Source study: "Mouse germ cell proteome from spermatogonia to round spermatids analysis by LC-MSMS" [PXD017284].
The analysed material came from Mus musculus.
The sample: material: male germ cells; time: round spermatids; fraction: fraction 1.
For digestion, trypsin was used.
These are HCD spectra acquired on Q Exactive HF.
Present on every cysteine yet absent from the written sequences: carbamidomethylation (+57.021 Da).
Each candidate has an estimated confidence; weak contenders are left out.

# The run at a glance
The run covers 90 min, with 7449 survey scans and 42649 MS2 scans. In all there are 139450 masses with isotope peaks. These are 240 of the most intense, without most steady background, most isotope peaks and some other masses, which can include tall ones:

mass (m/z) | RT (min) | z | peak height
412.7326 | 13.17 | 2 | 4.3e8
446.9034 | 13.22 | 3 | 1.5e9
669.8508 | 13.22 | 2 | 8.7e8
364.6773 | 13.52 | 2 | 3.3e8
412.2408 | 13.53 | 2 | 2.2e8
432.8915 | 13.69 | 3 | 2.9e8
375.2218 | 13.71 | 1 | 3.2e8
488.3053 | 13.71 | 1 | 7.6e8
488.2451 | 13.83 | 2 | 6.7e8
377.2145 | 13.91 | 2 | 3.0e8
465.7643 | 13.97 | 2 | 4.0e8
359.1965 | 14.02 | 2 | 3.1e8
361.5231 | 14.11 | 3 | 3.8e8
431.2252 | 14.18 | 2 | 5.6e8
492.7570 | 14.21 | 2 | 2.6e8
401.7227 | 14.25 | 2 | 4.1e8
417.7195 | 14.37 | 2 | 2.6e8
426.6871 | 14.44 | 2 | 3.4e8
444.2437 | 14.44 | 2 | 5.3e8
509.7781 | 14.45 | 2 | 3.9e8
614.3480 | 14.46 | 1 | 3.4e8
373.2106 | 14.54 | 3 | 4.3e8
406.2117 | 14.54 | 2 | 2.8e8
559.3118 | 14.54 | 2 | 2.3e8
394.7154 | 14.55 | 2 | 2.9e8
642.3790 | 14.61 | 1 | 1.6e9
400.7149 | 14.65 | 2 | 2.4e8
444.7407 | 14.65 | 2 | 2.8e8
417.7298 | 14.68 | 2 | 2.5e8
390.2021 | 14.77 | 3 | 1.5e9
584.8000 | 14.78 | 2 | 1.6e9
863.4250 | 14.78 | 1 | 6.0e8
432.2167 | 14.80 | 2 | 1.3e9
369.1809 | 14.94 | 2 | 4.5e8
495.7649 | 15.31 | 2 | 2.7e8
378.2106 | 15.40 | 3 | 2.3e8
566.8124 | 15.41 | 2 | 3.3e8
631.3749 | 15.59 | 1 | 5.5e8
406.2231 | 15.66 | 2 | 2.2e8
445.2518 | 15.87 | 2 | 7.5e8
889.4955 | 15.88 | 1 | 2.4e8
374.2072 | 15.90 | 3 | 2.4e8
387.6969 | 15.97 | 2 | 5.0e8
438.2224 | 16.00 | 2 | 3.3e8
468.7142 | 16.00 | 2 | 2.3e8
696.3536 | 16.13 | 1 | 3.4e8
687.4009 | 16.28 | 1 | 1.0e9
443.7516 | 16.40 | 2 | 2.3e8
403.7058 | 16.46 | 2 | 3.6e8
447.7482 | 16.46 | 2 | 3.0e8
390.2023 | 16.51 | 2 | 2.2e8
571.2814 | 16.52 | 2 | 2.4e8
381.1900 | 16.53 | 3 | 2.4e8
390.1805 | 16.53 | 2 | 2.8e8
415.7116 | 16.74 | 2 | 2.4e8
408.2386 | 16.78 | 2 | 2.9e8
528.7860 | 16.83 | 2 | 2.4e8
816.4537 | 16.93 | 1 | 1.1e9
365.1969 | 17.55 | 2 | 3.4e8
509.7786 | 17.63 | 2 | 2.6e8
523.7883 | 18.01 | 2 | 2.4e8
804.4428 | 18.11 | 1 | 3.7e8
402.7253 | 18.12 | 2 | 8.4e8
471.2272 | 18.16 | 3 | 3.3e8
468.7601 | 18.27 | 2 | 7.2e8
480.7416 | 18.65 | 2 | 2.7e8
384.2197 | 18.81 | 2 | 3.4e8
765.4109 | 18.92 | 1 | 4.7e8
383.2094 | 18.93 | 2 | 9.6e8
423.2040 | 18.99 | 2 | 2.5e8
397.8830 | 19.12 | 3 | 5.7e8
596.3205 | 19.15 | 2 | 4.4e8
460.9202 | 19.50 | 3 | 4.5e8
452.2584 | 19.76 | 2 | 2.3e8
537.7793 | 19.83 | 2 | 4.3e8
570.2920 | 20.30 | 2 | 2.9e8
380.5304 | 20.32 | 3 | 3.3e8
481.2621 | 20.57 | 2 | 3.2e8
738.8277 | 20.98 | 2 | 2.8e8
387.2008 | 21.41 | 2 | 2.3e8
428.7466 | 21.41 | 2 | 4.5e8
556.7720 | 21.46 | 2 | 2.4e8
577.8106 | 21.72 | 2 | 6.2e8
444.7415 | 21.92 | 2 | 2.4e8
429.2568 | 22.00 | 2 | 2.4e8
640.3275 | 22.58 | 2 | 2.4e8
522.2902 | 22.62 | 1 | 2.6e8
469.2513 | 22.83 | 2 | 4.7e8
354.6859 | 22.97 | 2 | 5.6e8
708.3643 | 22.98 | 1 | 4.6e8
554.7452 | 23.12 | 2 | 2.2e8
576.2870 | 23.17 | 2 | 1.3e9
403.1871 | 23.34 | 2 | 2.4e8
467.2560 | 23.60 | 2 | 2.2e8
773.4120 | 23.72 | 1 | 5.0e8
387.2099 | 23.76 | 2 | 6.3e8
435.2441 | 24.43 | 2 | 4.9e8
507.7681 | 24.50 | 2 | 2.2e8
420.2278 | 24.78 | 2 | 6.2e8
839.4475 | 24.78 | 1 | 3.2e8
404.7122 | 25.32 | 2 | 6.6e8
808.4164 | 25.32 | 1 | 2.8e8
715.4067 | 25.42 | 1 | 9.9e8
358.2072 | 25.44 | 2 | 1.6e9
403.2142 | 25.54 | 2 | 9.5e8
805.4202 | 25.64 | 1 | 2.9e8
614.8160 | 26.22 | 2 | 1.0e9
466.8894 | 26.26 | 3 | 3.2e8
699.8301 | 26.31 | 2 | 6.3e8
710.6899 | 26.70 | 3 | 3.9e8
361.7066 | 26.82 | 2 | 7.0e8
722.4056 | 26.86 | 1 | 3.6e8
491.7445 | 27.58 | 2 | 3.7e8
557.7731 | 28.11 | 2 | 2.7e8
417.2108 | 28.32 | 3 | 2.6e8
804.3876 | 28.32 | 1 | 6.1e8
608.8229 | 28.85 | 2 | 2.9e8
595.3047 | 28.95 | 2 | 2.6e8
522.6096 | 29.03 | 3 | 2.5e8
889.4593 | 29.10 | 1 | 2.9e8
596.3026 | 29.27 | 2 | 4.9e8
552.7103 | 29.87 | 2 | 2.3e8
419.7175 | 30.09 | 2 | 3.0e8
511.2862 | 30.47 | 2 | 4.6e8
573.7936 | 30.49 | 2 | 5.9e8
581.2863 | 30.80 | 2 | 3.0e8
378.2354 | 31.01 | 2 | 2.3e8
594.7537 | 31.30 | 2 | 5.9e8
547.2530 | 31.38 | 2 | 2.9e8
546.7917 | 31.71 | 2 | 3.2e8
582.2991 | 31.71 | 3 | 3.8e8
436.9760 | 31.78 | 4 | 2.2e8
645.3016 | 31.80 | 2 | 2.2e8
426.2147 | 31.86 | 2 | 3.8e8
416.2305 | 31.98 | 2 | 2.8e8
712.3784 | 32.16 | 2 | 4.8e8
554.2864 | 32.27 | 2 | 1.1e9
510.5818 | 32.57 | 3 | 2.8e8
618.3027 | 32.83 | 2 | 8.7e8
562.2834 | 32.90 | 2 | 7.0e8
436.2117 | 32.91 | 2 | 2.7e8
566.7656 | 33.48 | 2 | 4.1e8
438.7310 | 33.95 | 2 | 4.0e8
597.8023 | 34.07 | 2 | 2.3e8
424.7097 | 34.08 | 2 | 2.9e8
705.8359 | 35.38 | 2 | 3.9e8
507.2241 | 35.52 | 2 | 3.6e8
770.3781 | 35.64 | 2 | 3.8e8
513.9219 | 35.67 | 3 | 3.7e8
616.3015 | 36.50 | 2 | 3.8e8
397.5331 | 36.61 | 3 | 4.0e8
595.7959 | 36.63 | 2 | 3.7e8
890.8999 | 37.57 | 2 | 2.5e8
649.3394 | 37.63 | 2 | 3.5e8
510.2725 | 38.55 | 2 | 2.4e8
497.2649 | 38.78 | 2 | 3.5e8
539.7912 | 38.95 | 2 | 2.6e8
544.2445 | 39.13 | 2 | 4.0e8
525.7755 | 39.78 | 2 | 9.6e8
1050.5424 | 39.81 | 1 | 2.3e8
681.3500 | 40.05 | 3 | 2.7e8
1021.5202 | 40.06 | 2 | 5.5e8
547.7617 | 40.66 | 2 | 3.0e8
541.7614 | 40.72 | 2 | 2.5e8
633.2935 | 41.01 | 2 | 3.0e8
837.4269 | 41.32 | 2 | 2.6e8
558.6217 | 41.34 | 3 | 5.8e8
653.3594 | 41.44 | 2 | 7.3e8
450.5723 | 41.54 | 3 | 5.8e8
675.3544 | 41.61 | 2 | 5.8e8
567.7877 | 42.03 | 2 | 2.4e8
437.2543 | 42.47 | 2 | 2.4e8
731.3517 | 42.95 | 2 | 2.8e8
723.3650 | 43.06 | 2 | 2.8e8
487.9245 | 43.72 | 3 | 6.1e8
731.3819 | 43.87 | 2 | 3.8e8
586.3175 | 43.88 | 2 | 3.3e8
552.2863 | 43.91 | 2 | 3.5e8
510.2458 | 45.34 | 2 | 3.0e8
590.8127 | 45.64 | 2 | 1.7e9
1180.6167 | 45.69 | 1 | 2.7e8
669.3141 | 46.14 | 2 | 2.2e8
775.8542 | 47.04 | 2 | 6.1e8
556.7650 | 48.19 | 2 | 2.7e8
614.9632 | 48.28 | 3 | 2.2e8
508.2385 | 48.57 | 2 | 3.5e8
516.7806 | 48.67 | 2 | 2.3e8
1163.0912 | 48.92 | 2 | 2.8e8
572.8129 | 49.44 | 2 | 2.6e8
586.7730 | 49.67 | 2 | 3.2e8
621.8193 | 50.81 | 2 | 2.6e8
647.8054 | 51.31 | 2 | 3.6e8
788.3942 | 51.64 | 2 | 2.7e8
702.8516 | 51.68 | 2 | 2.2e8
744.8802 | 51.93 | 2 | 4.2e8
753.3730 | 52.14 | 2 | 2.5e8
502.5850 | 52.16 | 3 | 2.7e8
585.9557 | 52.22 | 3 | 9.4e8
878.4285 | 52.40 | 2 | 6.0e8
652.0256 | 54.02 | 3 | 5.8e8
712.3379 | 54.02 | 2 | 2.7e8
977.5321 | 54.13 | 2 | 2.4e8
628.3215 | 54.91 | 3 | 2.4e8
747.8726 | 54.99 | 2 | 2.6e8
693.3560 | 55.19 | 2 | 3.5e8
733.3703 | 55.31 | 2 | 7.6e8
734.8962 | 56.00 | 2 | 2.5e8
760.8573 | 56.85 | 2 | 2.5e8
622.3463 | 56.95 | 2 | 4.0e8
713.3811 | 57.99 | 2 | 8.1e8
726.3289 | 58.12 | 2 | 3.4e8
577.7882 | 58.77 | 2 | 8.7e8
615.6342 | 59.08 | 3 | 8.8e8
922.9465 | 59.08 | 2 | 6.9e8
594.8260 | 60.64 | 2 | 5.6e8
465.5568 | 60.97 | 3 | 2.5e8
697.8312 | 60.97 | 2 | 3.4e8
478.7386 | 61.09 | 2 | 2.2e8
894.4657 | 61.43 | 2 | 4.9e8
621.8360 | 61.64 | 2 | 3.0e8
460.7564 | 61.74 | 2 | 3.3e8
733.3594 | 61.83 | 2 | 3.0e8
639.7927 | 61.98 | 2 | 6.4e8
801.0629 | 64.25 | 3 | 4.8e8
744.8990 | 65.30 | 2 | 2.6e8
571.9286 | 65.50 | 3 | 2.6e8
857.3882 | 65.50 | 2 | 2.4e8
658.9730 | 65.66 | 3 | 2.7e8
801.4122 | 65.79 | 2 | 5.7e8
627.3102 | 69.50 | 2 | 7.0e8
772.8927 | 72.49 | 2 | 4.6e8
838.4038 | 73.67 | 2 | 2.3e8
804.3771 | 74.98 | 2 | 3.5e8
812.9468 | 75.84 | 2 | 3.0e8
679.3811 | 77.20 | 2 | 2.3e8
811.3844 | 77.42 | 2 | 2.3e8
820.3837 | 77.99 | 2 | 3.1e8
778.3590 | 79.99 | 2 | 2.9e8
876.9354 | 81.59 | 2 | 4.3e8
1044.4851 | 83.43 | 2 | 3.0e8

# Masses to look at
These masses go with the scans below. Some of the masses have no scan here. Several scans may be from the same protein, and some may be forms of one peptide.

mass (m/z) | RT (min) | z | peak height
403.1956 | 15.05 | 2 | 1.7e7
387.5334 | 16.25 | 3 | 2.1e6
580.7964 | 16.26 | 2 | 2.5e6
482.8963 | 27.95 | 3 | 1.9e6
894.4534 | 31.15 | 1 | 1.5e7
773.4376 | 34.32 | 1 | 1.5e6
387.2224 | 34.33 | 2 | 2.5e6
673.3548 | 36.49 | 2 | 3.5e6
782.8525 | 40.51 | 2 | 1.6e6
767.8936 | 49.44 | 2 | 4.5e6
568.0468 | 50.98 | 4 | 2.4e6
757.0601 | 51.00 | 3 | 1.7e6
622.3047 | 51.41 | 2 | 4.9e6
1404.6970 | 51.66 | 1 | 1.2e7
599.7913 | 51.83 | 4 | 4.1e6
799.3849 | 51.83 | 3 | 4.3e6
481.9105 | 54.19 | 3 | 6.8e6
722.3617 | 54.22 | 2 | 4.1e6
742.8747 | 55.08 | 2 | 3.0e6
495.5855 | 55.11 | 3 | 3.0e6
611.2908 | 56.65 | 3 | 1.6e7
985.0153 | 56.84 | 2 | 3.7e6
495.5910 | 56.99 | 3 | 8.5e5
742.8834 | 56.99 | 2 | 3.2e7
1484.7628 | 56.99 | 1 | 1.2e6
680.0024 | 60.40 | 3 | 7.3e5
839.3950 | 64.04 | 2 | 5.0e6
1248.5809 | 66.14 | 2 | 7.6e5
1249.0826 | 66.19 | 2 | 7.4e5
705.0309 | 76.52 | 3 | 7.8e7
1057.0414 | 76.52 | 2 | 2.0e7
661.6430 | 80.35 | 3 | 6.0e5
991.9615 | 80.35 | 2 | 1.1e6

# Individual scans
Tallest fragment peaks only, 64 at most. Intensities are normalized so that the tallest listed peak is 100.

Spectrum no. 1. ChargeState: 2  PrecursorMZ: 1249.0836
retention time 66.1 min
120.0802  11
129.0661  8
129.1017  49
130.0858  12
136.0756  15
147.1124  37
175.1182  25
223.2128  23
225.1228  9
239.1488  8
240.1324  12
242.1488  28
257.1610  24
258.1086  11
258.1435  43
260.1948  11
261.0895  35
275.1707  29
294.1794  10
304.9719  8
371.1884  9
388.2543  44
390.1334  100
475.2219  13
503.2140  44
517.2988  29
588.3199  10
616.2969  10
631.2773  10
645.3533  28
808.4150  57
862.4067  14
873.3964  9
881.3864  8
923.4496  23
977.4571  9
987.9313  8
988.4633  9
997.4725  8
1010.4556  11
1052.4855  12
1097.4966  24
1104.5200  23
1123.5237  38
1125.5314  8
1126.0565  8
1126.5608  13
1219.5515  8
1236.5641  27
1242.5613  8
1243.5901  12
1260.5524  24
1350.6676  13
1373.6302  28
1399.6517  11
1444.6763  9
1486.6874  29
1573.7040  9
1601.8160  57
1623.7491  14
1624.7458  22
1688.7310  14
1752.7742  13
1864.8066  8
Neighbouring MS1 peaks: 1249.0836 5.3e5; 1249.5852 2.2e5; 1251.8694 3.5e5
Fragment matches:
* 147.1124 = y1
* 275.1707 = y2
* 388.2543 = y3
* 517.2988 = y4
* 645.3533 = y6
* 808.4150 = y7
* 923.4496 = y8
* 1052.4855 = y9
* 1123.5237 = y10
* 1399.6517 = y12
* 1486.6874 = y13
* 1623.7491 = y14
* 1752.7742 = y15
* 997.4725 = y17^2
* 261.0895 = b2
* 390.1334 = b3
* 503.2140 = b4
* 616.2969 = b5
* 873.3964 = b7
* 1010.4556 = b8
* 1097.4966 = b9
* 1260.5524 = b10
* 1373.6302 = b11
* 1444.6763 = b12
* 1573.7040 = b13
* 1688.7310 = b14
* 129.1017 = y1-H2O
* 130.0858 = y1-NH3
* 257.1610 = y2-H2O
* 258.1435 = y2-NH3
* 988.4633 = y17-H2O^2
* 475.2219 = a4
* 129.0661 = GA internal
* 242.1488 = LQ internal
* 258.1086 = QE internal
* 371.1884 = LQE internal
* 136.0756 = imm. Y
* 1624.7458 = y14 M+1
Ranking:
#1 MEEILQEHSYIAEDYGAELQK as its M+1 isotope (0.99)
Protein: Actin-related protein 5 (Actr5, Q80US4)

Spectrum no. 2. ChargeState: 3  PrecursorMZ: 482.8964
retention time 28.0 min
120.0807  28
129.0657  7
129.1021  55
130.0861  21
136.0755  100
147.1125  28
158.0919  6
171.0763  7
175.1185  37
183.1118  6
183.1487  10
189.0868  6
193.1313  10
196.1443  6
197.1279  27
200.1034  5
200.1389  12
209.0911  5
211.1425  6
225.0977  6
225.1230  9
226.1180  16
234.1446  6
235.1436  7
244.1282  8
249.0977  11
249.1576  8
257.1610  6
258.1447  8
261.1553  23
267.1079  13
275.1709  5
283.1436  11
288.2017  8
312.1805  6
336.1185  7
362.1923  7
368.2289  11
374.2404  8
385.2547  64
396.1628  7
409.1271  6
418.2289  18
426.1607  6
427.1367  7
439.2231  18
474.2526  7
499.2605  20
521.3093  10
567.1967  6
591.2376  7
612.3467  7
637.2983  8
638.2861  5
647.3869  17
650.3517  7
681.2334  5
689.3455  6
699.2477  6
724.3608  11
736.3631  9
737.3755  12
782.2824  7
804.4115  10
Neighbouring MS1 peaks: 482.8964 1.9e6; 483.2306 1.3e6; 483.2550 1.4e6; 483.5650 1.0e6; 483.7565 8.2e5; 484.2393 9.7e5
Fragment matches:
* 175.1185 = y1
* 288.2017 = y2
* 385.2547 = y3
* 193.1313 = y3^2
* 647.3869 = y5
* 267.1079 = b2
* 427.1367 = b3
* 699.2477 = b6
* 158.0919 = y1-NH3
* 368.2289 = y3-NH3
* 249.0977 = b2-H2O
* 409.1271 = b3-H2O
* 567.1967 = b5-H2O
* 681.2334 = b6-H2O
* 782.2824 = b7-H2O
* 136.0755 = imm. Y
Ranking:
#1 EHCASNTYVPIR (0.99)
Protein: Actin-related protein 5 (Actr5, Q80US4)

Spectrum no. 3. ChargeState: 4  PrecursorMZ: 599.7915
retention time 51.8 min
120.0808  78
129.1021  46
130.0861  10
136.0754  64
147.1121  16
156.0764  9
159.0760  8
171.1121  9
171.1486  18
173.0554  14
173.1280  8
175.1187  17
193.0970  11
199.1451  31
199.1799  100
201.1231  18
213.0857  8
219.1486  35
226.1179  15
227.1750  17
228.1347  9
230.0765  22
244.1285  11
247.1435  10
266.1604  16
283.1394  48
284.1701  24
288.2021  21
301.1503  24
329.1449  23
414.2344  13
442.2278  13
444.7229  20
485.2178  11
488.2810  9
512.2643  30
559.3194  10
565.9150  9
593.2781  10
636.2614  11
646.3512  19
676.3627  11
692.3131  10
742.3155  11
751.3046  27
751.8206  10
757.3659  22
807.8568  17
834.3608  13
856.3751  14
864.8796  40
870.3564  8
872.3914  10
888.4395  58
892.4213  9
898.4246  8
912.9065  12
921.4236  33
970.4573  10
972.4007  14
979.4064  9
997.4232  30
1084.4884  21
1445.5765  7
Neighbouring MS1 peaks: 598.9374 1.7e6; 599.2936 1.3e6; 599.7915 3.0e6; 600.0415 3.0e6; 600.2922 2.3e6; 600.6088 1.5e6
Fragment matches:
* 147.1121 = y1
* 284.1701 = y2
* 512.2643 = y4
* 757.3659 = y7
* 872.3914 = y8
* 807.8568 = y14^2
* 864.8796 = y15^2
* 921.4236 = y16^2
* 227.1750 = b2
* 892.4213 = b17^2
* 129.1021 = y1-H2O
* 130.0861 = y1-NH3
* 266.1604 = y2-H2O
* 742.3155 = y13-H2O^2
* 856.3751 = y15-NH3^2
* 912.9065 = y16-NH3^2
* 199.1799 = a2
* 230.0765 = GDG internal
* 329.1449 = GDGV internal
Ranking:
#1 LIGDGVINLNERDDN[Deamidated]GSTPMHK (0.90)
Protein: Ankyrin repeat domain-containing protein 42 (Ankrd42, Q3V096)

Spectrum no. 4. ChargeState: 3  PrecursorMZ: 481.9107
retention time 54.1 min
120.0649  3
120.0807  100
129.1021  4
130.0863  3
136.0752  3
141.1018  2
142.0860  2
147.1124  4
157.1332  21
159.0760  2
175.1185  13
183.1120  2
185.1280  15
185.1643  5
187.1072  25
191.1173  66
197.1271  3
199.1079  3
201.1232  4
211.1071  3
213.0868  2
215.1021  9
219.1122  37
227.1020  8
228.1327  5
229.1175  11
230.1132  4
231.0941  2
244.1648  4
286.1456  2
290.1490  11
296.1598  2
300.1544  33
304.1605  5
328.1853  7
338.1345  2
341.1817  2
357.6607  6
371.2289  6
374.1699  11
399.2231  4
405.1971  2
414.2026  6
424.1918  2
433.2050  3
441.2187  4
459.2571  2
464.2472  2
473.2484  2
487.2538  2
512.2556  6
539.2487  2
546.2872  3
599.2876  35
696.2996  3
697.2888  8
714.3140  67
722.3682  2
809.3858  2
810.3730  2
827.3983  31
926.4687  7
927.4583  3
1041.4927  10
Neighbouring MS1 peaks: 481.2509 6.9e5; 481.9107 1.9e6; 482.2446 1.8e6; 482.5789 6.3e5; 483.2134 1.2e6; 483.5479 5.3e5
Fragment matches:
* 175.1185 = y1
* 304.1605 = y2
* 441.2187 = y3
* 512.2556 = y4
* 599.2876 = y5
* 714.3140 = y6
* 357.6607 = y6^2
* 827.3983 = y7
* 414.2026 = y7^2
* 926.4687 = y8
* 1041.4927 = y9
* 219.1122 = b2
* 290.1490 = b3
* 424.1918 = y3-NH3
* 696.2996 = y6-H2O
* 697.2888 = y6-NH3
* 809.3858 = y7-H2O
* 810.3730 = y7-NH3
* 405.1971 = y7-H2O^2
* 191.1173 = a2
* 157.1332 = AL-CO internal
* 159.0760 = SA internal
* 185.1280 = AL internal
* 187.1072 = DV-CO internal
* 201.1232 = LD-CO internal
* 215.1021 = DV internal
* 229.1175 = LD internal
* 300.1544 = ALD internal
* 328.1853 = LDV internal
* 399.2231 = ALDV internal
* 120.0807 = imm. F
Ranking:
#1 AFALDVIN[Deamidated]SAHER (0.99)
Protein: Inorganic pyrophosphatase 2, mitochondrial (Ppa2, Q91VM9)

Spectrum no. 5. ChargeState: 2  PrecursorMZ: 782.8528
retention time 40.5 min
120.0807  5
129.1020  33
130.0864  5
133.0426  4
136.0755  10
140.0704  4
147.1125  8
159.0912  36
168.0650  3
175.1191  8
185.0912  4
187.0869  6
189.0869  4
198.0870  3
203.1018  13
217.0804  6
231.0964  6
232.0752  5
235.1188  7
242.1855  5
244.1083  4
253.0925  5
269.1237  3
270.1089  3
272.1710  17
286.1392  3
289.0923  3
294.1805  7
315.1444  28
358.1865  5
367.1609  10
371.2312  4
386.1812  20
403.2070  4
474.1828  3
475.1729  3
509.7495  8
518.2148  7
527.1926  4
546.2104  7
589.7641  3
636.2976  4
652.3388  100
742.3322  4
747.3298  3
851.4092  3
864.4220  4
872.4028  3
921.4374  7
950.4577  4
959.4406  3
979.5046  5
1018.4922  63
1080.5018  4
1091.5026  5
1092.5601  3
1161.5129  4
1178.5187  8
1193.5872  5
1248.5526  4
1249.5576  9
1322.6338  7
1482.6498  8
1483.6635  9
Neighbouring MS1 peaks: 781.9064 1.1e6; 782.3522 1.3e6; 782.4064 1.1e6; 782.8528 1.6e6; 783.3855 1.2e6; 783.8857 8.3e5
Fragment matches:
* 175.1191 = y1
* 272.1710 = y2
* 652.3388 = y6
* 864.4220 = y8
* 921.4374 = y9
* 1018.4922 = y10
* 509.7495 = y10^2
* 1178.5187 = y11
* 589.7641 = y11^2
* 1249.5576 = y12
* 315.1444 = b3
* 386.1812 = b4
* 546.2104 = b5
* 358.1865 = a4
* 518.2148 = a5
* 232.0752 = AC internal
* 244.1083 = GW internal
* 270.1089 = GPD internal
* 367.1609 = PGPD internal
* 475.1729 = GWAC internal
* 133.0426 = imm. C(cam)
* 159.0912 = imm. W
Ranking:
#1 AGWACPGPDPGPEPR as its M+1 isotope (0.99)
Protein: Actin-related protein 5 (Actr5, Q80US4)

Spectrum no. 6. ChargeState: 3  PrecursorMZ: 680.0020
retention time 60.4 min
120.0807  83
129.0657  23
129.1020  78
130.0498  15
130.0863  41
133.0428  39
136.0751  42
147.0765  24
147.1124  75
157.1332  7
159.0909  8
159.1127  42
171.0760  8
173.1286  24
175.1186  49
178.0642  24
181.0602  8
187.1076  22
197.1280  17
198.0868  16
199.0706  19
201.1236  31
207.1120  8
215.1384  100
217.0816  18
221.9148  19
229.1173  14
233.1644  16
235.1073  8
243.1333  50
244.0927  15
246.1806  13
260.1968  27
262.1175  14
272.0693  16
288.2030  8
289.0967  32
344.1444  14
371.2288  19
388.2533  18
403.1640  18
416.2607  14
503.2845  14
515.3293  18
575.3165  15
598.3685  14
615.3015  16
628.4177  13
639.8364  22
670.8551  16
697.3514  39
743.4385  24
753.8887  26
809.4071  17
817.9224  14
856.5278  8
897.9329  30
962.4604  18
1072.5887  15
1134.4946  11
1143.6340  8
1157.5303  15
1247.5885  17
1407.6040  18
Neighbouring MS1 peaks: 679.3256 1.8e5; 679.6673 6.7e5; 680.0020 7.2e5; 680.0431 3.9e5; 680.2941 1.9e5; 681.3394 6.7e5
Fragment matches:
* 147.1124 = y1
* 260.1968 = y2
* 388.2533 = y3
* 503.2845 = y4
* 575.3165 = y9^2
* 639.8364 = y10^2
* 697.3514 = y11^2
* 753.8887 = y12^2
* 817.9224 = y13^2
* 897.9329 = y14^2
* 962.4604 = y15^2
* 243.1333 = b2
* 403.1640 = b3
* 129.1020 = y1-H2O
* 130.0863 = y1-NH3
* 371.2288 = y3-NH3
* 809.4071 = y13-NH3^2
* 215.1384 = a2
* 344.1444 = EVD internal
* 133.0428 = imm. C(cam)
* 136.0751 = imm. Y
Ranking:
#1 LECQLDEYRVEVDQLK as its M+1 isotope (0.99)
Protein: Ankyrin repeat domain-containing protein 42 (Ankrd42, Q3V096)

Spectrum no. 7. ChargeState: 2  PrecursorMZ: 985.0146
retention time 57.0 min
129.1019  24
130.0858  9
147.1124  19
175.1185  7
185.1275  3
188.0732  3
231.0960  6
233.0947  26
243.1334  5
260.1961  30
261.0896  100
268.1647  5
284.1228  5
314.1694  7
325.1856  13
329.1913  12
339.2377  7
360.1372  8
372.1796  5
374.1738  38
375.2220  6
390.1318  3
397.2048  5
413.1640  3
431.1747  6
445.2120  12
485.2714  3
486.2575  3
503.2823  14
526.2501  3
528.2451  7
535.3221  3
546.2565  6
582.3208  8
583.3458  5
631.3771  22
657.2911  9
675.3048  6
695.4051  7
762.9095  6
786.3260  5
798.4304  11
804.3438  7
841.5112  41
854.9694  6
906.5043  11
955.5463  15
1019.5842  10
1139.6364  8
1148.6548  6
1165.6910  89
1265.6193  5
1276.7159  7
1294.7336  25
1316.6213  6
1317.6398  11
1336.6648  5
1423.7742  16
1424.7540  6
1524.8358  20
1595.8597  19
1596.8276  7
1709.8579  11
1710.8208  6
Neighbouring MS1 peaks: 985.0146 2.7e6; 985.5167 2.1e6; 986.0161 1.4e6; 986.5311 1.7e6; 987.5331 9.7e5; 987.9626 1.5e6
Fragment matches:
* 147.1124 = y1
* 260.1961 = y2
* 375.2220 = y3
* 503.2823 = y4
* 631.3771 = y5
* 841.5112 = y7
* 955.5463 = y8
* 1165.6910 = y10
* 583.3458 = y10^2
* 1294.7336 = y11
* 1423.7742 = y12
* 1524.8358 = y13
* 762.9095 = y13^2
* 1595.8597 = y14
* 798.4304 = y14^2
* 854.9694 = y15^2
* 261.0896 = b2
* 374.1738 = b3
* 445.2120 = b4
* 546.2565 = b5
* 675.3048 = b6
* 804.3438 = b7
* 1709.8579 = b15
* 129.1019 = y1-H2O
* 130.0858 = y1-NH3
* 485.2714 = y4-H2O
* 486.2575 = y4-NH3
* 1148.6548 = y10-NH3
* 1276.7159 = y11-H2O
* 528.2451 = b5-H2O
* 657.2911 = b6-H2O
* 786.3260 = b7-H2O
* 233.0947 = a2
* 185.1275 = IA internal
* 231.0960 = TE internal
* 243.1334 = EI internal
* 314.1694 = EIA internal
* 325.1856 = PLN internal
* 339.2377 = PIK internal
* 360.1372 = TEE internal
* 431.1747 = ATEE internal
* 535.3221 = PLNPI internal
* 582.3208 = PIKQD internal
* 695.4051 = PIKQDI internal
Ranking:
#1 MEIATEEPLNPIKQDIK (0.99)
Protein: Inorganic pyrophosphatase 2, mitochondrial (Ppa2, Q91VM9)

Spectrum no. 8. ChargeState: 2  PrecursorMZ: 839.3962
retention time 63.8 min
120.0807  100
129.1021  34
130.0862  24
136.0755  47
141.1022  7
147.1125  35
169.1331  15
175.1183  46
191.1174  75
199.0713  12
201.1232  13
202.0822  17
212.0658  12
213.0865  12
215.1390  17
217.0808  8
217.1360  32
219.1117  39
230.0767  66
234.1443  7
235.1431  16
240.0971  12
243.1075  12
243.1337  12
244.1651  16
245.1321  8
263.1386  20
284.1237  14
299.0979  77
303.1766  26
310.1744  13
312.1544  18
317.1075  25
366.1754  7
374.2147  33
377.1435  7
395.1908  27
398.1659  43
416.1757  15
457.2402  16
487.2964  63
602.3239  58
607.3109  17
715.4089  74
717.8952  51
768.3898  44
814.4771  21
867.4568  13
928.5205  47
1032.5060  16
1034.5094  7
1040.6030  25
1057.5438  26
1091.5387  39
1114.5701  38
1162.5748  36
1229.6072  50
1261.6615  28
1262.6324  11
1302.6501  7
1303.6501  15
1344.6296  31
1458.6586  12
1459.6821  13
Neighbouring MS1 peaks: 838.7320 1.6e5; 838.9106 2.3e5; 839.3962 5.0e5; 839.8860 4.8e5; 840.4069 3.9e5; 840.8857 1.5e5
Fragment matches:
* 175.1183 = y1
* 303.1766 = y2
* 374.2147 = y3
* 487.2964 = y4
* 602.3239 = y5
* 715.4089 = y6
* 814.4771 = y7
* 928.5205 = y8
* 1057.5438 = y9
* 1114.5701 = y10
* 1229.6072 = y11
* 1344.6296 = y12
* 1458.6586 = y13
* 219.1117 = b2
* 191.1174 = a2
* 202.0822 = ND-CO internal
* 230.0767 = ND internal
* 377.1435 = FND internal
* 120.0807 = imm. F
Ranking:
#1 AFNDN[Deamidated]GENVLDLAQR as its M+1 isotope (0.90)
Protein: Ankyrin repeat domain-containing protein 42 (Ankrd42, Q3V096)

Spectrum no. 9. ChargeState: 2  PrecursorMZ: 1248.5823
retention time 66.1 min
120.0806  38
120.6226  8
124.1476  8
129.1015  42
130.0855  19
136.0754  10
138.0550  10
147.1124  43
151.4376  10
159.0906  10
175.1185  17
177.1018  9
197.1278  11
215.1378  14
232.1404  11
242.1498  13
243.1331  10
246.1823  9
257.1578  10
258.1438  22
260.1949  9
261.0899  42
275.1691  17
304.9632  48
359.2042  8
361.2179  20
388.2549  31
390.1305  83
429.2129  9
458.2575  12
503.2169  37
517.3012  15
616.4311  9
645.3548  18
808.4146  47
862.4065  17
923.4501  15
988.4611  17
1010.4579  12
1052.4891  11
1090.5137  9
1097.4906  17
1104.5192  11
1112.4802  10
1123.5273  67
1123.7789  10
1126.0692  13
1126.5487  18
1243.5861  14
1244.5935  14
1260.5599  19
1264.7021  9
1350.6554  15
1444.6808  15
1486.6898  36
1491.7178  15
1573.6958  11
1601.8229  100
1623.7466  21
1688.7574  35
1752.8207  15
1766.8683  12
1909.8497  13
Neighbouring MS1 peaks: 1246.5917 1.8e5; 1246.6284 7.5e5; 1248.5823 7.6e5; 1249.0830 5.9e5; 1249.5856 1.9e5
Fragment matches:
* 147.1124 = y1
* 275.1691 = y2
* 388.2549 = y3
* 517.3012 = y4
* 645.3548 = y6
* 808.4146 = y7
* 923.4501 = y8
* 1052.4891 = y9
* 1123.5273 = y10
* 1486.6898 = y13
* 1623.7466 = y14
* 1752.8207 = y15
* 261.0899 = b2
* 390.1305 = b3
* 503.2169 = b4
* 1010.4579 = b8
* 1097.4906 = b9
* 1260.5599 = b10
* 1444.6808 = b12
* 1573.6958 = b13
* 1688.7574 = b14
* 129.1015 = y1-H2O
* 130.0855 = y1-NH3
* 257.1578 = y2-H2O
* 258.1438 = y2-NH3
* 988.4611 = y17-H2O^2
* 215.1378 = EI-CO internal
* 242.1498 = LQ internal
* 243.1331 = EI internal
* 136.0754 = imm. Y
Ranking:
#1 MEEILQEHSYIAEDYGAELQK (0.99)
Protein: Actin-related protein 5 (Actr5, Q80US4)

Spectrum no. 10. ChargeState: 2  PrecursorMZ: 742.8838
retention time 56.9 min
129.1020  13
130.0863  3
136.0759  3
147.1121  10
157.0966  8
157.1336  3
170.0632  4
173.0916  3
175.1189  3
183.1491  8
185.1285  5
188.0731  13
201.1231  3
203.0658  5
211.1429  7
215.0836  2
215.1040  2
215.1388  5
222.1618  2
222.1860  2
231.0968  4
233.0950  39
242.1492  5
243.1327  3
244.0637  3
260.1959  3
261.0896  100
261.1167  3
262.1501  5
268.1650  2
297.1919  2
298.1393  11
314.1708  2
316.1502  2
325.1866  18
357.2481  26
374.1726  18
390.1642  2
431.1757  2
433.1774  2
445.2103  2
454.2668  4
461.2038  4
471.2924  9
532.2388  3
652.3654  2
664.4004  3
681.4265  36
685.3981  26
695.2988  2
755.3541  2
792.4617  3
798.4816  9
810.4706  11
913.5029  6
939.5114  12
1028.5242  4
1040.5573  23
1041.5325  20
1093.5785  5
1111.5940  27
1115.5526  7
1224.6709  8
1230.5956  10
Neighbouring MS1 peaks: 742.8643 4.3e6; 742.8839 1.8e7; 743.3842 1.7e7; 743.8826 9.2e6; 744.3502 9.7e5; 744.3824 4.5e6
Against scan 7, the neutral mass is about 484.26 Da lighter. Recurring here: scan 7's b2, b3, b4, y1 and y2. Shifted by that mass: scan 7's y7 to 357.2481 (y3 here), y8 to 471.2924 (y4 here), y10 to 681.4265 (y6 here), y11 to 810.4706 (y7 here), y12 to 939.5114 (y8 here).
Fragment matches:
* 147.1121 = y1
* 260.1959 = y2
* 357.2481 = y3
* 471.2924 = y4
* 681.4265 = y6
* 810.4706 = y7
* 939.5114 = y8
* 1040.5573 = y9
* 1111.5940 = y10
* 1224.6709 = y11
* 261.0896 = b2
* 374.1726 = b3
* 445.2103 = b4
* 129.1020 = y1-H2O
* 130.0863 = y1-NH3
* 454.2668 = y4-NH3
* 664.4004 = y6-NH3
* 792.4617 = y7-H2O
* 1093.5785 = y10-H2O
* 233.0950 = a2
* 157.1336 = IA-CO internal
* 173.0916 = AT internal
* 183.1491 = PL-CO internal
* 185.1285 = IA internal
* 211.1429 = PL internal
* 215.1388 = EI-CO internal
* 231.0968 = TE internal
* 243.1327 = EI internal
* 314.1708 = EIA internal
* 325.1866 = PLN internal
* 431.1757 = ATEE internal
Ranking:
#1 MEIATEEPLNPIK (0.99)
Protein: Inorganic pyrophosphatase 2, mitochondrial (Ppa2, Q91VM9)

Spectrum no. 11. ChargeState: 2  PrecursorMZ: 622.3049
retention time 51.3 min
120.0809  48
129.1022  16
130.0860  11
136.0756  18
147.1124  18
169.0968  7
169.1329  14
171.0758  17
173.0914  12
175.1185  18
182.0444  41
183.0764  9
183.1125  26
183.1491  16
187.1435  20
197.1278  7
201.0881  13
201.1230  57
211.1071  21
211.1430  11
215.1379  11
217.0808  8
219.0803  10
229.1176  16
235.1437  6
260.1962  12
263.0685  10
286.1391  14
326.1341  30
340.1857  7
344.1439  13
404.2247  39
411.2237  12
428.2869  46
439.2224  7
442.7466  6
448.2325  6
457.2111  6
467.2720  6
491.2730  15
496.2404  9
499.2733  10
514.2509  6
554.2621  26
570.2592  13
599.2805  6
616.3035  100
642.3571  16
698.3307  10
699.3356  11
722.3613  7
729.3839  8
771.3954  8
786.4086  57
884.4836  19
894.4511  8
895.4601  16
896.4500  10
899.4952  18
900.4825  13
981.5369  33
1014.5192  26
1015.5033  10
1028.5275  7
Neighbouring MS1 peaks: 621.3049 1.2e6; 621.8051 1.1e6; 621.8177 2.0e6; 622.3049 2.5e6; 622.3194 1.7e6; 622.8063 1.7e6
Fragment matches:
* 147.1124 = y1
* 260.1962 = y2
* 428.2869 = y4
* 884.4836 = y8
* 442.7466 = y8^2
* 981.5369 = y9
* 491.2730 = y9^2
* 263.0685 = b2
* 570.2592 = b5
* 129.1022 = y1-H2O
* 130.0860 = y1-NH3
Ranking:
#1 DM[Oxidation]PPLMDPALK (0.99)
Protein: Glutathione S-transferase theta-3 (Gstt3, Q99L20)

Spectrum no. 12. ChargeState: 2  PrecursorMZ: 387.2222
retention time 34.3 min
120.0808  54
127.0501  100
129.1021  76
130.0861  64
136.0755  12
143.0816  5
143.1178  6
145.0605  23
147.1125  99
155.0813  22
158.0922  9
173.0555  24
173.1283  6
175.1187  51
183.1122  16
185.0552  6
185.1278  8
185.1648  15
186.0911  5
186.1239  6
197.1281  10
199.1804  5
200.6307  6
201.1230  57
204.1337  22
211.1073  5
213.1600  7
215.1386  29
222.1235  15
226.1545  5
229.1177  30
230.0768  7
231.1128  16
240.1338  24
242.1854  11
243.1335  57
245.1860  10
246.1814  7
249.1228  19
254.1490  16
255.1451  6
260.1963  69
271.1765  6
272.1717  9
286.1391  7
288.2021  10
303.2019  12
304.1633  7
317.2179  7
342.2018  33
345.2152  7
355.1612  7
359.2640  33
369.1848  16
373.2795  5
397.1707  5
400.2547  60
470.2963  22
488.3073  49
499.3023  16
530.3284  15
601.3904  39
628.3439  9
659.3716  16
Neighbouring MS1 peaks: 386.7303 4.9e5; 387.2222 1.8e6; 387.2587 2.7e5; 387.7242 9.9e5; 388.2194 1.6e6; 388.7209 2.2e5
Fragment matches:
* 147.1125 = y1
* 260.1963 = y2
* 359.2640 = y3
* 488.3073 = y4
* 601.3904 = y5
* 173.0555 = b2
* 286.1391 = b3
* 129.1021 = y1-H2O
* 130.0861 = y1-NH3
* 242.1854 = y2-H2O
* 470.2963 = y4-H2O
* 397.1707 = b4-H2O
* 145.0605 = a2
* 342.2018 = LEV internal
Ranking:
#1 GDLEVLK (0.99)
Protein: Ankyrin repeat domain-containing protein 42 (Ankrd42, Q3V096)

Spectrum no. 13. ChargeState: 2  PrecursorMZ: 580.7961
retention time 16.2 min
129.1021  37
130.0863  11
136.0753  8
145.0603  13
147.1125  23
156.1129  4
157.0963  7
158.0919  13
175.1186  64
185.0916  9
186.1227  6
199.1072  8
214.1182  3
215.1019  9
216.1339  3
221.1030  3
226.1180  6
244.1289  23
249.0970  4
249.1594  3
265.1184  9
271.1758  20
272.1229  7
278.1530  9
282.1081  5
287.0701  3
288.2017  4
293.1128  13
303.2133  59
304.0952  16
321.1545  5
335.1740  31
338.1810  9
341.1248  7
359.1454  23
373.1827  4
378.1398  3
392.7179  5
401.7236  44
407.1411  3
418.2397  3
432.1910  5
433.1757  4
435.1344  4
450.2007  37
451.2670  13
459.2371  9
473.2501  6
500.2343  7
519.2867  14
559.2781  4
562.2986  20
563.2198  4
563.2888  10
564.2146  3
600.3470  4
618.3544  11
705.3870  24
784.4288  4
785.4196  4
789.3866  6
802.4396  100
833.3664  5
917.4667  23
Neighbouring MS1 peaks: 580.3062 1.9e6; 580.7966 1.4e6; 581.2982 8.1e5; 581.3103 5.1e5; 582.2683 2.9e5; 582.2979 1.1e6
Fragment matches:
* 175.1186 = y1
* 303.2133 = y2
* 418.2397 = y3
* 519.2867 = y4
* 618.3544 = y5
* 705.3870 = y6
* 802.4396 = y7
* 401.7236 = y7^2
* 917.4667 = y8
* 459.2371 = y8^2
* 145.0603 = b2
* 244.1289 = b3
* 158.0919 = y1-NH3
* 600.3470 = y5-H2O
* 784.4288 = y7-H2O
* 785.4196 = y7-NH3
* 392.7179 = y7-H2O^2
* 226.1180 = b3-H2O
* 216.1339 = a3
* 129.1021 = GV-CO internal
* 157.0963 = GV internal
* 185.0916 = PS internal
* 215.1019 = VD internal
* 272.1229 = GVD internal
* 500.2343 = PSVTD internal
Ranking:
#1 SGVDPSVTDKR (0.99)
Protein: Ankyrin repeat domain-containing protein 42 (Ankrd42, Q3V096)

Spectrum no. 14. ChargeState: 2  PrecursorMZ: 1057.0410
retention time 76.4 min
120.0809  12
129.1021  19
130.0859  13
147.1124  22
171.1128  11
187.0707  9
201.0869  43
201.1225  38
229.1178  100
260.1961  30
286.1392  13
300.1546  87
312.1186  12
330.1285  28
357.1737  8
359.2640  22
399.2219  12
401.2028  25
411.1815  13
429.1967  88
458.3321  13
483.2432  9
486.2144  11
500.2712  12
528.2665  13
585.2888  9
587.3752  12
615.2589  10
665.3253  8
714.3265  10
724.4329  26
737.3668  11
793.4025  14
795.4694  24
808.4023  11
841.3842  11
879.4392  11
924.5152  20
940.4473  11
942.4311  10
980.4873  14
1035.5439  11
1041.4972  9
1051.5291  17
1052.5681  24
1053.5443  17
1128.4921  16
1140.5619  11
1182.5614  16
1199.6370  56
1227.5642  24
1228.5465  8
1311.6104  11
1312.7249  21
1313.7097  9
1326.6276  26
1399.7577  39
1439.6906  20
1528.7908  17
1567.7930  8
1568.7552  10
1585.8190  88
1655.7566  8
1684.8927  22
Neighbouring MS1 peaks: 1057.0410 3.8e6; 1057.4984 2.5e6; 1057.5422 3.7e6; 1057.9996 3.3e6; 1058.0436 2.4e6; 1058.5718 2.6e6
Fragment matches:
* 147.1124 = y1
* 260.1961 = y2
* 359.2640 = y3
* 458.3321 = y4
* 587.3752 = y5
* 724.4329 = y6
* 795.4694 = y7
* 924.5152 = y8
* 1052.5681 = y9
* 1199.6370 = y10
* 1312.7249 = y11
* 1399.7577 = y12
* 1528.7908 = y13
* 1585.8190 = y14
* 1684.8927 = y15
* 229.1178 = b2
* 300.1546 = b3
* 429.1967 = b4
* 528.2665 = b5
* 585.2888 = b6
* 714.3265 = b7
* 1655.7566 = b15
* 129.1021 = y1-H2O
* 130.0859 = y1-NH3
* 1035.5439 = y9-NH3
* 1567.7930 = y14-H2O
* 411.1815 = b4-H2O
* 201.1225 = a2
* 401.2028 = a4
* 500.2712 = a5
* 187.0707 = GE internal
* 201.0869 = EA internal
* 286.1392 = EVG internal
* 312.1186 = EAE-H2O internal
* 330.1285 = EAE internal
* 357.1737 = AEVG internal
* 120.0809 = imm. F
Ranking:
#1 VEAEVGESLFQEAHEVVLK (0.99)
Protein: Glutathione S-transferase theta-3 (Gstt3, Q99L20)

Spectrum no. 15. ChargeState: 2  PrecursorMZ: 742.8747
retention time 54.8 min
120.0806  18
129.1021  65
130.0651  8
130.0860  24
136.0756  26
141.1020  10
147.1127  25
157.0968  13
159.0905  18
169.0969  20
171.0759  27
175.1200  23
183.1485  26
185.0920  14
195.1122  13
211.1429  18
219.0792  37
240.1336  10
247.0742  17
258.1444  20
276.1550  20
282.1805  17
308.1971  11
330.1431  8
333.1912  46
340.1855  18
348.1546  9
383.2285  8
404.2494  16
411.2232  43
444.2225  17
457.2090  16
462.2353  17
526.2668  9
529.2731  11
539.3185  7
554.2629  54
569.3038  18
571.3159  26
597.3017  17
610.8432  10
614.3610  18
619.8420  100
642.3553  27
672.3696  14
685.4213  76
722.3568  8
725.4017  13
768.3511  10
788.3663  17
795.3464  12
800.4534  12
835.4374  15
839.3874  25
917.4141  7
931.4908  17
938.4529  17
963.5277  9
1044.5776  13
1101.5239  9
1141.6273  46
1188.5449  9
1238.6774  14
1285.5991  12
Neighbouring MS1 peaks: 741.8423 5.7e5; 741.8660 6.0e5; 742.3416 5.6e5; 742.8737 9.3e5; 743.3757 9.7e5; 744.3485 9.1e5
Fragment matches:
* 147.1127 = y1
* 276.1550 = y2
* 404.2494 = y3
* 685.4213 = y6
* 800.4534 = y7
* 931.4908 = y8
* 1044.5776 = y9
* 1141.6273 = y10
* 571.3159 = y10^2
* 1238.6774 = y11
* 619.8420 = y11^2
* 247.0742 = b2
* 554.2629 = b5
* 129.1021 = y1-H2O
* 130.0860 = y1-NH3
* 258.1444 = y2-H2O
* 610.8432 = y11-H2O^2
* 219.0792 = a2
* 526.2668 = a5
* 282.1805 = PAL internal
* 308.1971 = PPL internal
* 457.2090 = PLMD internal
* 539.3185 = PALKE internal
Ranking:
#1 DMPPLMDPALKEK (0.99)
Protein: Glutathione S-transferase theta-3 (Gstt3, Q99L20)

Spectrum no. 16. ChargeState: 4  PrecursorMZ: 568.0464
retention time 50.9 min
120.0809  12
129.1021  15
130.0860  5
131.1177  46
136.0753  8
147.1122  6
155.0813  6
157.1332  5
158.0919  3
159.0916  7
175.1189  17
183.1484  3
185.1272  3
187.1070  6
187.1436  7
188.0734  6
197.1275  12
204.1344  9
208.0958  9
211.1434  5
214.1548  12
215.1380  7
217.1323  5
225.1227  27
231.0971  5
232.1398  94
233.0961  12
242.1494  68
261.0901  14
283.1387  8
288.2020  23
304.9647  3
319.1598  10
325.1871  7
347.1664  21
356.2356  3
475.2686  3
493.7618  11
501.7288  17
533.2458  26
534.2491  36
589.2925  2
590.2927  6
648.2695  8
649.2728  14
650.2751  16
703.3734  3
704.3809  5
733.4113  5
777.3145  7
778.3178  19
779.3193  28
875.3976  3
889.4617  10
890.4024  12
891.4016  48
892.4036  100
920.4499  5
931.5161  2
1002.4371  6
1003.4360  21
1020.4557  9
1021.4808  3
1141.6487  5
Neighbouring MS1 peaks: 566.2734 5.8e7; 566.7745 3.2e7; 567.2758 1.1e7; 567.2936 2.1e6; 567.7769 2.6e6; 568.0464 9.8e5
Against scan 7, this peptide measures about 300.14 Da heavier. Recurring here: scan 7's b2 and y1. Moved by the same mass, divided by the ion's charge: scan 7's y5 to 931.5161 (y8 here), y7 to 1141.6487 (y10 here), y10^2 to 733.4113 (y13^2 here).
Fragment matches:
* 147.1122 = y1
* 204.1344 = y2
* 319.1598 = y3
* 931.5161 = y8
* 1141.6487 = y10
* 733.4113 = y13^2
* 261.0901 = b2
* 129.1021 = y1-H2O
* 130.0860 = y1-NH3
* 187.1070 = y2-NH3
* 233.0961 = a2
Ranking:
#1 MEIATEEPLNPIKQDIKN[Deamidated]GK (0.90)
Protein: Inorganic pyrophosphatase 2, mitochondrial (Ppa2, Q91VM9)

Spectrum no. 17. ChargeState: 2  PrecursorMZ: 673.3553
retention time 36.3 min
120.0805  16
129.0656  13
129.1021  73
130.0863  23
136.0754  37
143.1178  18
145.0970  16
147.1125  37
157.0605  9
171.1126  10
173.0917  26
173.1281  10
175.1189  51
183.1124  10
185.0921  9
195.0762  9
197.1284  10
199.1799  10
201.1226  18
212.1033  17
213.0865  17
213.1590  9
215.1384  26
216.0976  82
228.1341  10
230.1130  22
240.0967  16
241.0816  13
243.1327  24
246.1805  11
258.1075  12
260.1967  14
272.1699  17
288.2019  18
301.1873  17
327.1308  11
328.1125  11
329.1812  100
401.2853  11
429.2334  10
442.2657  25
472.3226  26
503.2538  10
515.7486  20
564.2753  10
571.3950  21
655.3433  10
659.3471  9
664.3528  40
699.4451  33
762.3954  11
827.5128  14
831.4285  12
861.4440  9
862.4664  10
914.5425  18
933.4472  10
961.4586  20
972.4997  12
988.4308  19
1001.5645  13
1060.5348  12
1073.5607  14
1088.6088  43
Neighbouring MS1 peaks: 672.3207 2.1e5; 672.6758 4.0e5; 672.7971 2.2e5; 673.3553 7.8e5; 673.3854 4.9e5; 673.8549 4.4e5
Fragment matches:
* 175.1189 = y1
* 288.2019 = y2
* 401.2853 = y3
* 472.3226 = y4
* 571.3950 = y5
* 699.4451 = y6
* 827.5128 = y7
* 914.5425 = y8
* 1001.5645 = y9
* 1088.6088 = y10
* 258.1075 = b2
* 240.0967 = b2-H2O
* 241.0816 = b2-NH3
* 327.1308 = b3-H2O
* 328.1125 = b3-NH3
* 230.1130 = a2
* 664.3528 = prec-H2O^2
Ranking:
#1 QESSSQQVALLR (0.99)
Protein: Uncharacterized protein C17orf50 homolog (Q8C1R3)

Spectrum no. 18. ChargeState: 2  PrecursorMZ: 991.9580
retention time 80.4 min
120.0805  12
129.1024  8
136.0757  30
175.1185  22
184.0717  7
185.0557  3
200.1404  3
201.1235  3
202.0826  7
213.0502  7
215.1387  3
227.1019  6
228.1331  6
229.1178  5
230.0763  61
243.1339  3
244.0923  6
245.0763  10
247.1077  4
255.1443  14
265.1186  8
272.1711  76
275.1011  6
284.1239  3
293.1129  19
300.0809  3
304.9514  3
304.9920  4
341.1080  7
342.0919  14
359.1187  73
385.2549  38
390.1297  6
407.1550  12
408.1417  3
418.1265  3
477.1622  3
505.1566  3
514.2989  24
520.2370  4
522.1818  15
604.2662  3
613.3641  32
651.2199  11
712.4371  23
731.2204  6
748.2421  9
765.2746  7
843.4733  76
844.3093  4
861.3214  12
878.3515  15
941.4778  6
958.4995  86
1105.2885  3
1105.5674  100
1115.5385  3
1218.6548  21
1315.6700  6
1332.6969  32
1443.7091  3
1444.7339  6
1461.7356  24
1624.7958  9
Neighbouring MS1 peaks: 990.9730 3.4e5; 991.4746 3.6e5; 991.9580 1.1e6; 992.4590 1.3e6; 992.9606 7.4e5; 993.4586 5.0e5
Fragment matches:
* 175.1185 = y1
* 272.1711 = y2
* 385.2549 = y3
* 514.2989 = y4
* 613.3641 = y5
* 712.4371 = y6
* 843.4733 = y7
* 958.4995 = y8
* 1105.5674 = y9
* 1218.6548 = y10
* 1332.6969 = y11
* 1461.7356 = y12
* 1624.7958 = y13
* 230.0763 = b2
* 359.1187 = b3
* 522.1818 = b4
* 651.2199 = b5
* 878.3515 = b7
* 255.1443 = y2-NH3
* 941.4778 = y8-NH3
* 1315.6700 = y11-NH3
* 213.0502 = b2-NH3
* 341.1080 = b3-H2O
* 342.0919 = b3-NH3
* 505.1566 = b4-NH3
* 748.2421 = b6-NH3
* 861.3214 = b7-NH3
* 202.0826 = a2
* 200.1404 = NL-CO internal
* 201.1235 = VE-CO internal
* 215.1387 = EI-CO internal
* 228.1331 = NL internal
* 229.1178 = VE internal
* 243.1339 = EI internal
* 244.0923 = EN internal
* 245.0763 = DE internal
* 265.1186 = EY-CO internal
* 275.1011 = EY-H2O internal
* 293.1129 = EY internal
* 390.1297 = DEY-H2O internal
* 407.1550 = YEN internal
* 408.1417 = DEY internal
* 520.2370 = YENL internal
* 120.0805 = imm. F
* 136.0757 = imm. Y
Ranking:
#1 NDEYENLFN[Deamidated]MVVEIPR (0.99)
Protein: Inorganic pyrophosphatase 2, mitochondrial (Ppa2, Q91VM9)

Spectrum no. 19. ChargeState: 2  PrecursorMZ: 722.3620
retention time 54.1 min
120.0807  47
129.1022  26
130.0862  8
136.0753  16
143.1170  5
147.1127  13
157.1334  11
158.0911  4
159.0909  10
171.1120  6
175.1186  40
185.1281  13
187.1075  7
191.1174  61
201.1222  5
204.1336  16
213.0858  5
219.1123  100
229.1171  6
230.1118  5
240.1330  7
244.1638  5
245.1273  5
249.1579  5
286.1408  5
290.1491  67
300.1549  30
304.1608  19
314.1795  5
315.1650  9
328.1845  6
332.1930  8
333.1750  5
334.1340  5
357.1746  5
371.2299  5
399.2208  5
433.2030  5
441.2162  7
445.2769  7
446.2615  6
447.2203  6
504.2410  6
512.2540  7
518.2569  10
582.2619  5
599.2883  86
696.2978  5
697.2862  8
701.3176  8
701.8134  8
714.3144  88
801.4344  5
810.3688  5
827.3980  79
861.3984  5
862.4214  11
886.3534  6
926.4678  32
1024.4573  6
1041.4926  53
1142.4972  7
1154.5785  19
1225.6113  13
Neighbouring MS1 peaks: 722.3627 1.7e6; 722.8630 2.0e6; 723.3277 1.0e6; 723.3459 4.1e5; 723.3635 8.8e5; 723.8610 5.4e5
Same neutral mass as scan 4, in a different charge state and at about the same time. Shared peaks include scan 4's y2, y3, y4, y5, y6, y7, y8 and y9.
Fragment matches:
* 175.1186 = y1
* 304.1608 = y2
* 441.2162 = y3
* 512.2540 = y4
* 599.2883 = y5
* 714.3144 = y6
* 827.3980 = y7
* 926.4678 = y8
* 1041.4926 = y9
* 1154.5785 = y10
* 1225.6113 = y11
* 219.1123 = b2
* 290.1491 = b3
* 518.2569 = b5
* 158.0911 = y1-NH3
* 582.2619 = y5-NH3
* 696.2978 = y6-H2O
* 697.2862 = y6-NH3
* 810.3688 = y7-NH3
* 1024.4573 = y9-NH3
* 191.1174 = a2
* 157.1334 = AL-CO internal
* 185.1281 = AL internal
* 201.1222 = LD-CO internal
* 229.1171 = LD internal
* 300.1549 = ALD internal
* 328.1845 = LDV internal
* 332.1930 = FAL internal
* 399.2208 = ALDV internal
* 447.2203 = FALD internal
* 120.0807 = imm. F
Ranking:
#1 AFALDVIN[Deamidated]SAHER (0.99)
Protein: Inorganic pyrophosphatase 2, mitochondrial (Ppa2, Q91VM9)

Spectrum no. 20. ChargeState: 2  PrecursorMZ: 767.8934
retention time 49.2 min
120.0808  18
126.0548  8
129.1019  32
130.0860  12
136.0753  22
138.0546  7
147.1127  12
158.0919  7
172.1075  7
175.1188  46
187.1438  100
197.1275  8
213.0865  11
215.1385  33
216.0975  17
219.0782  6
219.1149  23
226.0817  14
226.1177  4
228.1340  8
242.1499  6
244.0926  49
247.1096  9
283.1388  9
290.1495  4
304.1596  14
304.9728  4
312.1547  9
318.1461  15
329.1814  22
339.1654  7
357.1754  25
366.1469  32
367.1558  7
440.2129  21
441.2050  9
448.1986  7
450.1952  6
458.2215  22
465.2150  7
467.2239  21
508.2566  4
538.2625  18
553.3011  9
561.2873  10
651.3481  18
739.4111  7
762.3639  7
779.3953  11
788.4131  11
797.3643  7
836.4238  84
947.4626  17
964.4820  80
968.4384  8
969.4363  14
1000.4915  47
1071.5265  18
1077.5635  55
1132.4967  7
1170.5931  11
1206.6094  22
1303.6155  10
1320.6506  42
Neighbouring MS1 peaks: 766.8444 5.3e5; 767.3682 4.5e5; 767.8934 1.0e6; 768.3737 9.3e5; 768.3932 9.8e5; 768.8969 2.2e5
Fragment matches:
* 175.1188 = y1
* 304.1596 = y2
* 467.2239 = y3
* 538.2625 = y4
* 651.3481 = y5
* 779.3953 = y6
* 836.4238 = y7
* 964.4820 = y8
* 1077.5635 = y9
* 1206.6094 = y10
* 1320.6506 = y11
* 215.1385 = b2
* 329.1814 = b3
* 458.2215 = b4
* 158.0919 = y1-NH3
* 450.1952 = y3-NH3
* 947.4626 = y8-NH3
* 1303.6155 = y11-NH3
* 197.1275 = b2-H2O
* 312.1547 = b3-NH3
* 440.2129 = b4-H2O
* 553.3011 = b5-H2O
* 187.1438 = a2
* 216.0975 = NE-CO internal
* 226.0817 = NE-H2O internal
* 228.1340 = IN internal
* 242.1499 = LQ internal
* 244.0926 = NE internal
* 339.1654 = INE-H2O internal
* 357.1754 = INE internal
* 136.0753 = imm. Y
Ranking:
#1 TINELQGQLAYER (0.99)
Protein: Ankyrin repeat domain-containing protein 42 (Ankrd42, Q3V096)
Probable second peptide in the scan: FAM[Oxidation]VAPDVQIEDGK, 2+, precursor 768.37. Ions: y1 147.1127, b3 366.1469, b4 465.2150, y5 561.2873, y7 788.4131, y9 1000.4915, y10 1071.5265, y11 1170.5931

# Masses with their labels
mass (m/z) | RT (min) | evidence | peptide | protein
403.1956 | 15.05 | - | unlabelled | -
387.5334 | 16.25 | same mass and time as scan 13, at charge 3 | SGVDPSVTDKR | Ankrd42
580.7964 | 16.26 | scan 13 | SGVDPSVTDKR | Ankrd42
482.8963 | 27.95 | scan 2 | EHCASNTYVPIR | Actr5
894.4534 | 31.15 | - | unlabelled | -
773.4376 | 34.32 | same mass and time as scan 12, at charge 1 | GDLEVLK | Ankrd42
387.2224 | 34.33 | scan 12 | GDLEVLK | Ankrd42
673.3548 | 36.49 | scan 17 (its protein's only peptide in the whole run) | QESSSQQVALLR | Uncharacterized protein C17orf50 homolog (Q8C1R3) (rests on one peptide)
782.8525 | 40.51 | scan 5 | AGWACPGPDPGPEPR as its M+1 isotope | Actr5
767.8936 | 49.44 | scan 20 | TINELQGQLAYER | Ankrd42
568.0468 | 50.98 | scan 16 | MEIATEEPLNPIKQDIKN[Deamidated]GK | Ppa2
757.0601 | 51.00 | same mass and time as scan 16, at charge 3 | MEIATEEPLNPIKQDIKN[Deamidated]GK | Ppa2
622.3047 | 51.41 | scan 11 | DM[Oxidation]PPLMDPALK | Gstt3
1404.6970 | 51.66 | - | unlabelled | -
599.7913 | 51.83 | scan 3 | LIGDGVINLNERDDN[Deamidated]GSTPMHK | Ankrd42
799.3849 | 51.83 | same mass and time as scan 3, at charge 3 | LIGDGVINLNERDDN[Deamidated]GSTPMHK | Ankrd42
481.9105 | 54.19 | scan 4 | AFALDVIN[Deamidated]SAHER | Ppa2
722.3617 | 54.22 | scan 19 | AFALDVIN[Deamidated]SAHER | Ppa2
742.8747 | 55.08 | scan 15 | DMPPLMDPALKEK | Gstt3
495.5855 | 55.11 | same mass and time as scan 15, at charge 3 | DMPPLMDPALKEK | Gstt3
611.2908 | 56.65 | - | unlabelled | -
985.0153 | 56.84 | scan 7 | MEIATEEPLNPIKQDIK | Ppa2
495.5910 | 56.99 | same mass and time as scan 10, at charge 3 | MEIATEEPLNPIK | Ppa2
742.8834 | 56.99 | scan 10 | MEIATEEPLNPIK | Ppa2
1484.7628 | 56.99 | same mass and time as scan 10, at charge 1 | MEIATEEPLNPIK | Ppa2
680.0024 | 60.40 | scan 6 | LECQLDEYRVEVDQLK as its M+1 isotope | Ankrd42
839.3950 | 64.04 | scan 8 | AFNDN[Deamidated]GENVLDLAQR as its M+1 isotope | Ankrd42
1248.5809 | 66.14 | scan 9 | MEEILQEHSYIAEDYGAELQK | Actr5
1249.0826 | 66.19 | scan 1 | MEEILQEHSYIAEDYGAELQK as its M+1 isotope | Actr5
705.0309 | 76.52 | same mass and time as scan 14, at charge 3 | VEAEVGESLFQEAHEVVLK | Gstt3
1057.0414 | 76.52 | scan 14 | VEAEVGESLFQEAHEVVLK | Gstt3
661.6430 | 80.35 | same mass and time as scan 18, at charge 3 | NDEYENLFN[Deamidated]MVVEIPR | Ppa2
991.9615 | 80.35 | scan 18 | NDEYENLFN[Deamidated]MVVEIPR | Ppa2

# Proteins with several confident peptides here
- Scans 1, 2, 5 and 9: 3 peptides of Actin-related protein 5 (Actr5, Q80US4). These scans cover residues 44-58, 242-262 and 568-579 of its 605 residues.
- Scans 3, 6, 8, 12, 13 and 20: 6 peptides of Ankyrin repeat domain-containing protein 42 (Ankrd42, Q3V096). These scans cover residues 148-158, 224-238, 275-281, 283-304, 441-453 and 459-474 of its 527 residues.
- Scans 4, 7, 10, 16, 18 and 19: 5 peptides of Inorganic pyrophosphatase 2, mitochondrial (Ppa2, Q91VM9). These scans cover residues 80-95, 101-120 and 257-269 of its 330 residues.
- Scans 11, 14 and 15: 3 peptides of Glutathione S-transferase theta-3 (Gstt3, Q99L20). These scans cover residues 198-216 and 219-231 of its 241 residues.